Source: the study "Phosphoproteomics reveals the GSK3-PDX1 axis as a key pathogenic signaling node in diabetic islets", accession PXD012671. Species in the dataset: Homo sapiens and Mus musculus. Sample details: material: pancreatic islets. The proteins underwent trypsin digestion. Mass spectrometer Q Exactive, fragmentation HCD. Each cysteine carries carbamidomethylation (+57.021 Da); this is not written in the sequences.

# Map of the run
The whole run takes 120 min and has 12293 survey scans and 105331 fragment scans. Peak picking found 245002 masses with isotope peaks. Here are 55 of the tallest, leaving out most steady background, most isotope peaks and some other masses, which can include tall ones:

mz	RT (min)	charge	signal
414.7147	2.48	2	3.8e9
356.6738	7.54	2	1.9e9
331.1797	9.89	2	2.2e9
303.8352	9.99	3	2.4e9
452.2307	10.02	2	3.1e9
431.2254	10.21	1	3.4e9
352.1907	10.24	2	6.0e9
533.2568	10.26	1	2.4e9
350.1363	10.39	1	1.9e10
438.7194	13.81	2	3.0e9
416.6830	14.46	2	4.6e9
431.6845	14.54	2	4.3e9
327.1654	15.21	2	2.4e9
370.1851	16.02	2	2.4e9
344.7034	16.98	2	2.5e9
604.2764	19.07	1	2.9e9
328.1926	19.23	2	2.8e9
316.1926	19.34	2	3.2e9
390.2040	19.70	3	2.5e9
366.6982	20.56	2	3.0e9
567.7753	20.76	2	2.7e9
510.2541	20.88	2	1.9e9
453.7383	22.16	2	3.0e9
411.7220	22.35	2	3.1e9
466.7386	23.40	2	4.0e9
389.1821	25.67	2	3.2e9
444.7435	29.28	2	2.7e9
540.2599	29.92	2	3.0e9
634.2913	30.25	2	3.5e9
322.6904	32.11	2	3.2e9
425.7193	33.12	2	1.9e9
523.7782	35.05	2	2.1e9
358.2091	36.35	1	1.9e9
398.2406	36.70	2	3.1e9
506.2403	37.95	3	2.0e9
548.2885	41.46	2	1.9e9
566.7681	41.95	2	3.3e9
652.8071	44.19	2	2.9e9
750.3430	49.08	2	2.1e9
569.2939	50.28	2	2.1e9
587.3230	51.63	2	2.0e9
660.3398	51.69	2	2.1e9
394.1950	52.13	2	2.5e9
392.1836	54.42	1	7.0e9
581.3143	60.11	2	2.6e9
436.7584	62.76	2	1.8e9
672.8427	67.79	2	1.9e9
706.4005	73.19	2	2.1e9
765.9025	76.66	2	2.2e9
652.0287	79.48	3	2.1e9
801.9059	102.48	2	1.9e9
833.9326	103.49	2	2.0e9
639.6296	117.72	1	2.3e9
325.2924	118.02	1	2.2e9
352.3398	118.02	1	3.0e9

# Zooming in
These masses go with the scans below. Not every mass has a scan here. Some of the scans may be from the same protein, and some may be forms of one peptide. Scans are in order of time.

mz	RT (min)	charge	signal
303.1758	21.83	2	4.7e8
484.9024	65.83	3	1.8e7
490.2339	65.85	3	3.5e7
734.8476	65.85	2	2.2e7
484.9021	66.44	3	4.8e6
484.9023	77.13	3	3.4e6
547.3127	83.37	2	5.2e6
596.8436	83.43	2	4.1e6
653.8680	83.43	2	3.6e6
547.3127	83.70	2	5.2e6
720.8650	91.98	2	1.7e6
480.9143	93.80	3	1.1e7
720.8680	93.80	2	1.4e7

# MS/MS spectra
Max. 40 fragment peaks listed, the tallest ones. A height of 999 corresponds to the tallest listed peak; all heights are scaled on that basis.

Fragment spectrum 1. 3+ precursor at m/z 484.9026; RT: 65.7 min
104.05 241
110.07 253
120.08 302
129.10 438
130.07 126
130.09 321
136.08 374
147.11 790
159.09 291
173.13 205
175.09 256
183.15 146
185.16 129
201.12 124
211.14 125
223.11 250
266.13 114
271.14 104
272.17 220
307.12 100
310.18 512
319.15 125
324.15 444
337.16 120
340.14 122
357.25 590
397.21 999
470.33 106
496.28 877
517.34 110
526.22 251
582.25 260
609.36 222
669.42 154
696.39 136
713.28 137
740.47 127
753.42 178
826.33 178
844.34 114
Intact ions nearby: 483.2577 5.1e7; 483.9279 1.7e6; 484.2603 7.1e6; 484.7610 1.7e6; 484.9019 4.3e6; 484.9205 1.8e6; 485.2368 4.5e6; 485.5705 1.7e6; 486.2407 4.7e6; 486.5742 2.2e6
Putative peptide: WHW(+15.99)SSGSLVSYK [70%]; or something else [30%]
From: Lithostathine-1-alpha (REG1A, P05451) (or a close relative), if the peptide is right
Assignments: 147.11 = y1, 310.18 = y2, 397.21 = y3, 496.28 = y4, 609.36 = y5, 696.39 = y6, 753.42 = y7, 324.15 = b2, 526.22 = b3, 844.34 = b7, 129.10 = y1-18, 130.09 = y1-17, 826.33 = b7-18, 173.13 = int. SL-28, 201.12 = int. SL, 340.14 = int. HW(+15.99), 110.07 = immonium H, 136.08 = immonium Y, 159.09 = immonium W

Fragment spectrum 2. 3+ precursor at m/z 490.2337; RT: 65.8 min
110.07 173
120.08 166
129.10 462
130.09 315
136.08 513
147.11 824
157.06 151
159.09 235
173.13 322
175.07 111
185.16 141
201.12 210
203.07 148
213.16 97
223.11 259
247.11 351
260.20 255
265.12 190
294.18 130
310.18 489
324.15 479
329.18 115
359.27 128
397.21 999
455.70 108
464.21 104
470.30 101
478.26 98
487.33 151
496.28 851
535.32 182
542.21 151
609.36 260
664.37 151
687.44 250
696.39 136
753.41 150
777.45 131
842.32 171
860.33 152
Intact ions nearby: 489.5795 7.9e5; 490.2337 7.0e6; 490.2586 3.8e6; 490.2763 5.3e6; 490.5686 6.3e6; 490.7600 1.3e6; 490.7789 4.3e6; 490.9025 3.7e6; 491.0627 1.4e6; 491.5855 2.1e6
Putative peptide: WHW(+31.99)SSGSLVSYK [90%]
From: Lithostathine-1-alpha (REG1A, P05451) (or a close relative)
Assignments: 147.11 = y1, 310.18 = y2, 397.21 = y3, 496.28 = y4, 609.36 = y5, 696.39 = y6, 753.41 = y7, 324.15 = b2, 542.21 = b3, 860.33 = b7, 129.10 = y1-18, 130.09 = y1-17, 478.26 = y4-18, 842.32 = b7-18, 157.06 = int. SS-18, 173.13 = int. SL-28, 175.07 = int. SS, 185.16 = int. LV-28, 201.12 = int. SL, 213.16 = int. LV, 110.07 = immonium H, 136.08 = immonium Y, 159.09 = immonium W

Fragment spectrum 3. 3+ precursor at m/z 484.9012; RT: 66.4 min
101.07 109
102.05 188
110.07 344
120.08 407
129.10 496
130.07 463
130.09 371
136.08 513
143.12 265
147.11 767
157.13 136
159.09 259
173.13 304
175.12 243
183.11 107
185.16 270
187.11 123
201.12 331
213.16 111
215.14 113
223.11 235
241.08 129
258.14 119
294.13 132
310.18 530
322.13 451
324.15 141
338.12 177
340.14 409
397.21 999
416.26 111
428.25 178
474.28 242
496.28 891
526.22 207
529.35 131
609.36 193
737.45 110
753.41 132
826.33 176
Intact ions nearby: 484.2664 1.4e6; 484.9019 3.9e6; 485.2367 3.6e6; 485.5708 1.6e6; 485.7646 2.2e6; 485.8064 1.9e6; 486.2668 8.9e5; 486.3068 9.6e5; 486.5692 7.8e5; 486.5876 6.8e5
Relative to scan 2, this peptide measures about 16.00 Da lighter. Recurring here: scan 2's y1, y2, y3, y4, y5 and y7. Shifted by that mass: scan 2's b3 to 526.22.
Putative peptide: W(+15.99)HWSSGSLVSYK [60%]; or WHW(+15.99)SSGSLVSYK [10%]; or something else [30%]
From: Lithostathine-1-alpha (REG1A, P05451) (or a close relative), if the peptide is right
Assignments (first sequence): 147.11 = y1, 310.18 = y2, 397.21 = y3, 496.28 = y4, 609.36 = y5, 753.41 = y7, 340.14 = b2, 526.22 = b3, 129.10 = y1-18, 130.09 = y1-17, 322.13 = b2-18, 826.33 = b7-18, 173.13 = int. SL-28, 183.11 = int. SL-18, 185.16 = int. LV-28, 187.11 = int. VS, 201.12 = int. SL, 213.16 = int. LV, 258.14 = int. GSL, 110.07 = immonium H, 136.08 = immonium Y, 159.09 = immonium W

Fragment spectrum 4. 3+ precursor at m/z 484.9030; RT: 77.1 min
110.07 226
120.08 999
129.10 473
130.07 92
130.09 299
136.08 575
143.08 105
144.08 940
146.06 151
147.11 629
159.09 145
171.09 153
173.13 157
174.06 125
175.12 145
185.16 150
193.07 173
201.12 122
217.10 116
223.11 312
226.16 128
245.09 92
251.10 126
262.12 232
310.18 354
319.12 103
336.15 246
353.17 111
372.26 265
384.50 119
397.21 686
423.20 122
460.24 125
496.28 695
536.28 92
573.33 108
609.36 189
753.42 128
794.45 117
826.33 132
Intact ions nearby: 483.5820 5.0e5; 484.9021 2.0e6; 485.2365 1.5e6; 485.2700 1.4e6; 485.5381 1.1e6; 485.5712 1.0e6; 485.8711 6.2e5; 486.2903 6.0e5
Putative peptide: WHW(+15.99)SSGSLVSYK [35%]; or W(+15.99)HWSSGSLVSYK [35%]; or something else [30%]
From: Lithostathine-1-alpha (REG1A, P05451) (or a close relative), if the peptide is right
Assignments (first sequence): 147.11 = y1, 310.18 = y2, 397.21 = y3, 496.28 = y4, 609.36 = y5, 753.42 = y7, 129.10 = y1-18, 130.09 = y1-17, 826.33 = b7-18, 110.07 = immonium H, 136.08 = immonium Y, 159.09 = immonium W

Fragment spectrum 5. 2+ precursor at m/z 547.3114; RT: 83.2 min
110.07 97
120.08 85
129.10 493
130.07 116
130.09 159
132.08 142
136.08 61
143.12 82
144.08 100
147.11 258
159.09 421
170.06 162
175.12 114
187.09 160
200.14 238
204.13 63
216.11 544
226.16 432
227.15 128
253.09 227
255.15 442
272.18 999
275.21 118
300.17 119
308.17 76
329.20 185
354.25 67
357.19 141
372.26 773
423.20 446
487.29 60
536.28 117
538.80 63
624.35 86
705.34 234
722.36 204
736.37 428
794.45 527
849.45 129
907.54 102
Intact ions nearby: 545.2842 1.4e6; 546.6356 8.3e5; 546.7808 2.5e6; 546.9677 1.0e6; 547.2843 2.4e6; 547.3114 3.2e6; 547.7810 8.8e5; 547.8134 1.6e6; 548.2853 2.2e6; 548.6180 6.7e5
Putative peptide: WIGLHDPKK [99%]
From: Lithostathine-1-alpha (REG1A, P05451) (or a close relative)
Assignments: 147.11 = y1, 275.21 = y2, 372.26 = y3, 487.29 = y4, 624.35 = y5, 794.45 = y7, 907.54 = y8, 300.17 = b2, 357.19 = b3, 722.36 = b6, 129.10 = y1-18, 130.09 = y1-17, 354.25 = y3-18, 272.18 = a2, 329.20 = a3, 538.80 = precursor-17^2, 226.16 = int. PK, 253.09 = int. HD, 308.17 = int. GLH, 423.20 = int. GLHD, 110.07 = immonium H, 159.09 = immonium W

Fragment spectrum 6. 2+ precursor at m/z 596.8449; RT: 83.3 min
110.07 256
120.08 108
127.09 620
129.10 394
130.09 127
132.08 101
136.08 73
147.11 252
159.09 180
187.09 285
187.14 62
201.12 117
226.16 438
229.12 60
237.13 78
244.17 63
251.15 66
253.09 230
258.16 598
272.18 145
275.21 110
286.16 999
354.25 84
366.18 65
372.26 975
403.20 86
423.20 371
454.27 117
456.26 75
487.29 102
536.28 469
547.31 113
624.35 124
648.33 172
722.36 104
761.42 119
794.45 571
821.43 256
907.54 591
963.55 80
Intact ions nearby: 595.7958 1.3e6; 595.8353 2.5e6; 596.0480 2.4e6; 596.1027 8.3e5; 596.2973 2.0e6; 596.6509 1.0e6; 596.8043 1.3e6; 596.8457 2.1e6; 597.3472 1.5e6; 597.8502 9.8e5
Against scan 5, the neutral mass is about 99.07 Da heavier. The peaks in common include that scan's y1, y2, y3, y4, y5, y7 and y8. Moved by the same mass: that scan's b3 to 456.26 (b4 here), b6 to 821.43 (b7 here).
Putative peptide: VWIGLHDPKK [99%]
From: Lithostathine-1-alpha (REG1A, P05451) (or a close relative)
Assignments: 147.11 = y1, 275.21 = y2, 372.26 = y3, 487.29 = y4, 624.35 = y5, 794.45 = y7, 907.54 = y8, 454.27 = y8^2, 547.31 = y9^2, 286.16 = b2, 456.26 = b4, 821.43 = b7, 129.10 = y1-18, 130.09 = y1-17, 258.16 = a2, 226.16 = int. PK, 251.15 = int. LH, 253.09 = int. HD, 366.18 = int. LHD, 423.20 = int. GLHD, 110.07 = immonium H, 159.09 = immonium W

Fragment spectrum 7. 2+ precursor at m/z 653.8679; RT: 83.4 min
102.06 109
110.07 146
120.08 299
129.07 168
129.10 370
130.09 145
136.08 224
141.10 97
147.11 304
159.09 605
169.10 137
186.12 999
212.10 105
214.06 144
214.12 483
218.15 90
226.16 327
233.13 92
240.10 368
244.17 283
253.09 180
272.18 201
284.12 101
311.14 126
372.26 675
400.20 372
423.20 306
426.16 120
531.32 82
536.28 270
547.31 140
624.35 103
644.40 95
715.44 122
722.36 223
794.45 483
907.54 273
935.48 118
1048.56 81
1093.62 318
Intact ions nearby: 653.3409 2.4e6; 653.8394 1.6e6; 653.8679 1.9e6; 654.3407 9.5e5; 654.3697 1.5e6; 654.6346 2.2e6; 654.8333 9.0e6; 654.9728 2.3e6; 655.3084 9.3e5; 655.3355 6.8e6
Against scan 6, the neutral mass is about 114.05 Da heavier. The two peak together, so the shorter may have broken off the longer in the ion source. Shared peaks include scan 6's y1, y3, y5, y7, y8 and y9^2. Moved by the same mass: that scan's b2 to 400.20 (b3 here), b7 to 935.48 (b8 here).
Putative peptide: NVWIGLHDPKK [99%]
From: Lithostathine-1-alpha (REG1A, P05451) (or a close relative)
Assignments: 147.11 = y1, 372.26 = y3, 624.35 = y5, 794.45 = y7, 907.54 = y8, 1093.62 = y9, 547.31 = y9^2, 214.12 = b2, 400.20 = b3, 935.48 = b8, 129.10 = y1-18, 130.09 = y1-17, 186.12 = a2, 226.16 = int. PK, 253.09 = int. HD, 423.20 = int. GLHD, 110.07 = immonium H, 159.09 = immonium W

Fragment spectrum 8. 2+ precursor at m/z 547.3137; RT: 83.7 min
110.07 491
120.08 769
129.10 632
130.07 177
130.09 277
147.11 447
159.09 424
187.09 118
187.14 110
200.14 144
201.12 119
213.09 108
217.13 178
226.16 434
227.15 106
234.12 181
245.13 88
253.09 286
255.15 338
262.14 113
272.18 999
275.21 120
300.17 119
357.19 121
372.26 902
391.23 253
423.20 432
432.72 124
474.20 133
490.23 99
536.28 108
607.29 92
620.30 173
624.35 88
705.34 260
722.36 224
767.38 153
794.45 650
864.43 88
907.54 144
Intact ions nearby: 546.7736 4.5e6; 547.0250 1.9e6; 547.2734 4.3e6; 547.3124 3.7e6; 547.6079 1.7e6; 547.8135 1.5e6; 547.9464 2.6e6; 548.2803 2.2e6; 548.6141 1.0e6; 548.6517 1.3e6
Same precursor as scan 5. The peaks in common include scan 5's b3, b6, y1, y2, y3, y5, y7 and y8.
Putative peptide: WIGLHDPKK [99%]
From: Lithostathine-1-alpha (REG1A, P05451) (or a close relative)
Assignments: 147.11 = y1, 275.21 = y2, 372.26 = y3, 624.35 = y5, 794.45 = y7, 907.54 = y8, 300.17 = b2, 357.19 = b3, 722.36 = b6, 129.10 = y1-18, 130.09 = y1-17, 272.18 = a2, 213.09 = int. DP, 226.16 = int. PK, 253.09 = int. HD, 423.20 = int. GLHD, 110.07 = immonium H, 159.09 = immonium W

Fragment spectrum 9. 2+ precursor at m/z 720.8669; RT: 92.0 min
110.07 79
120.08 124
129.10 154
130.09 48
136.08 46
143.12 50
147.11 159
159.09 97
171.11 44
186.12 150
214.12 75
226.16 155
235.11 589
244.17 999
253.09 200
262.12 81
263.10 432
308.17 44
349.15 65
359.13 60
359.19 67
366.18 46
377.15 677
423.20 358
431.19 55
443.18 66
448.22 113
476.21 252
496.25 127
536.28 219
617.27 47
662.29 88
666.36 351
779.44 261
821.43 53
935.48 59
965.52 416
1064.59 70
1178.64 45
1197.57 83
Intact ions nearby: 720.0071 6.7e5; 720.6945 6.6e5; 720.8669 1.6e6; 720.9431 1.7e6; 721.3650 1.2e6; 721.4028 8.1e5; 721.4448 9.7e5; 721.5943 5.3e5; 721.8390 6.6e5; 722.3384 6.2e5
Putative peptide: DFNVWIGLHDPK [99%]
From: Lithostathine-1-alpha (REG1A, P05451)
Assignments: 147.11 = y1, 244.17 = y2, 359.19 = y3, 496.25 = y4, 666.36 = y6, 779.44 = y7, 965.52 = y8, 1064.59 = y9, 1178.64 = y10, 263.10 = b2, 377.15 = b3, 476.21 = b4, 662.29 = b5, 1197.57 = b10, 129.10 = y1-18, 130.09 = y1-17, 226.16 = y2-18, 359.13 = b3-18, 235.11 = a2, 349.15 = a3, 448.22 = a4, 143.12 = int. IG-28, 171.11 = int. IG, 186.12 = int. NV-28, 214.12 = int. NV, 253.09 = int. HD, 262.12 = int. FN, 308.17 = int. GLH, 366.18 = int. LHD, 423.20 = int. GLHD, 110.07 = immonium H, 120.08 = immonium F, 159.09 = immonium W

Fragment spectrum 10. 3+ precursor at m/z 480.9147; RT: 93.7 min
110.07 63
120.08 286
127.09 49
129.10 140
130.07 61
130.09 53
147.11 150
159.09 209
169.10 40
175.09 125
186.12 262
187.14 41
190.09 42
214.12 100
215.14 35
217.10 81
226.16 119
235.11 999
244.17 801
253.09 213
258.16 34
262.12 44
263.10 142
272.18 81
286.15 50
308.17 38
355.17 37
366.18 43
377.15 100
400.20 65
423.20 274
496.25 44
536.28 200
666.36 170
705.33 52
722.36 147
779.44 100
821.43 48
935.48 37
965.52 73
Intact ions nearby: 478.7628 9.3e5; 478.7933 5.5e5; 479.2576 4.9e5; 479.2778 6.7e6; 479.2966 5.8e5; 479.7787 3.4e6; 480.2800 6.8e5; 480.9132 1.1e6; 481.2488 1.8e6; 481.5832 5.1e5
Same neutral mass as scan 9, in a different charge state, but 2 min later. Shared peaks include that scan's b2, b3, y1, y2, y4, y6, y7 and y8.
Putative peptide: DFNVWIGLHDPK [99%]
From: Lithostathine-1-alpha (REG1A, P05451)
Assignments: 147.11 = y1, 244.17 = y2, 496.25 = y4, 666.36 = y6, 779.44 = y7, 965.52 = y8, 263.10 = b2, 377.15 = b3, 129.10 = y1-18, 130.09 = y1-17, 226.16 = y2-18, 235.11 = a2, 186.12 = int. NV-28, 214.12 = int. NV, 253.09 = int. HD, 258.16 = int. VW-28, 262.12 = int. FN, 286.15 = int. VW, 308.17 = int. GLH, 366.18 = int. LHD, 400.20 = int. NVW, 423.20 = int. GLHD, 110.07 = immonium H, 120.08 = immonium F, 159.09 = immonium W

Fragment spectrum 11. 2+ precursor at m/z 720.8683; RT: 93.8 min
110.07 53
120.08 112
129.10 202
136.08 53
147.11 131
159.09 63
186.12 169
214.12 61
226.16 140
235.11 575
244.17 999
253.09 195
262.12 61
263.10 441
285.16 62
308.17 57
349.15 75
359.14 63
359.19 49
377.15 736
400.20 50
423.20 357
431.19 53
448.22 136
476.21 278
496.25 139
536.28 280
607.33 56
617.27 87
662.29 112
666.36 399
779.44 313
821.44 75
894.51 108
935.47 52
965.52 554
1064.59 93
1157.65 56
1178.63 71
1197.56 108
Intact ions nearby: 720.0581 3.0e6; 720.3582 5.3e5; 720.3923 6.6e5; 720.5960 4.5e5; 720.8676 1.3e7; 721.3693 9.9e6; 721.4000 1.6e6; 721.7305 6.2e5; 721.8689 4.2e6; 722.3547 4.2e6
Same neutral mass as scan 10, in a different charge state and at about the same time. Shared peaks include that scan's b2, b3, y1, y2, y4, y6, y7 and y8.
Putative peptide: DFNVWIGLHDPK [99%]
From: Lithostathine-1-alpha (REG1A, P05451)
Assignments: 147.11 = y1, 244.17 = y2, 359.19 = y3, 496.25 = y4, 666.36 = y6, 779.44 = y7, 965.52 = y8, 1064.59 = y9, 1178.63 = y10, 263.10 = b2, 377.15 = b3, 476.21 = b4, 662.29 = b5, 1197.56 = b10, 129.10 = y1-18, 226.16 = y2-18, 359.14 = b3-18, 235.11 = a2, 349.15 = a3, 448.22 = a4, 186.12 = int. NV-28, 214.12 = int. NV, 253.09 = int. HD, 262.12 = int. FN, 308.17 = int. GLH, 400.20 = int. NVW, 423.20 = int. GLHD, 110.07 = immonium H, 120.08 = immonium F, 159.09 = immonium W

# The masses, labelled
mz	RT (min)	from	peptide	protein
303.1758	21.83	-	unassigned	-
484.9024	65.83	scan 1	WHW(+15.99)SSGSLVSYK (uncertain)	REG1A (or a close relative), if the peptide is right
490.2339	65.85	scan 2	WHW(+31.99)SSGSLVSYK	REG1A (or a close relative)
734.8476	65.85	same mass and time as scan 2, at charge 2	WHW(+31.99)SSGSLVSYK	REG1A (or a close relative)
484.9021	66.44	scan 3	W(+15.99)HWSSGSLVSYK (uncertain)	REG1A (or a close relative), if the peptide is right
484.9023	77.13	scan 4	WHW(+15.99)SSGSLVSYK (only a guess)	REG1A (or a close relative), if the peptide is right
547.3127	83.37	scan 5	WIGLHDPKK	REG1A (or a close relative)
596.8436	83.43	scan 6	VWIGLHDPKK	REG1A (or a close relative)
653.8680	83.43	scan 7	NVWIGLHDPKK	REG1A (or a close relative)
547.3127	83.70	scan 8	WIGLHDPKK	REG1A (or a close relative)
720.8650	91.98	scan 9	DFNVWIGLHDPK	REG1A
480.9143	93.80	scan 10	DFNVWIGLHDPK	REG1A
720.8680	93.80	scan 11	DFNVWIGLHDPK	REG1A

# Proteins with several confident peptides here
- Scans 2, 5, 6, 7, 8, 9, 10 and 11: 5 peptides of Lithostathine-1-alpha (REG1A, P05451). These scans cover residues 95-107 and 111-122 of its 166 residues. 4 of the peptides could also come from a close relative. Scans 1, 3 and 4 may belong here too.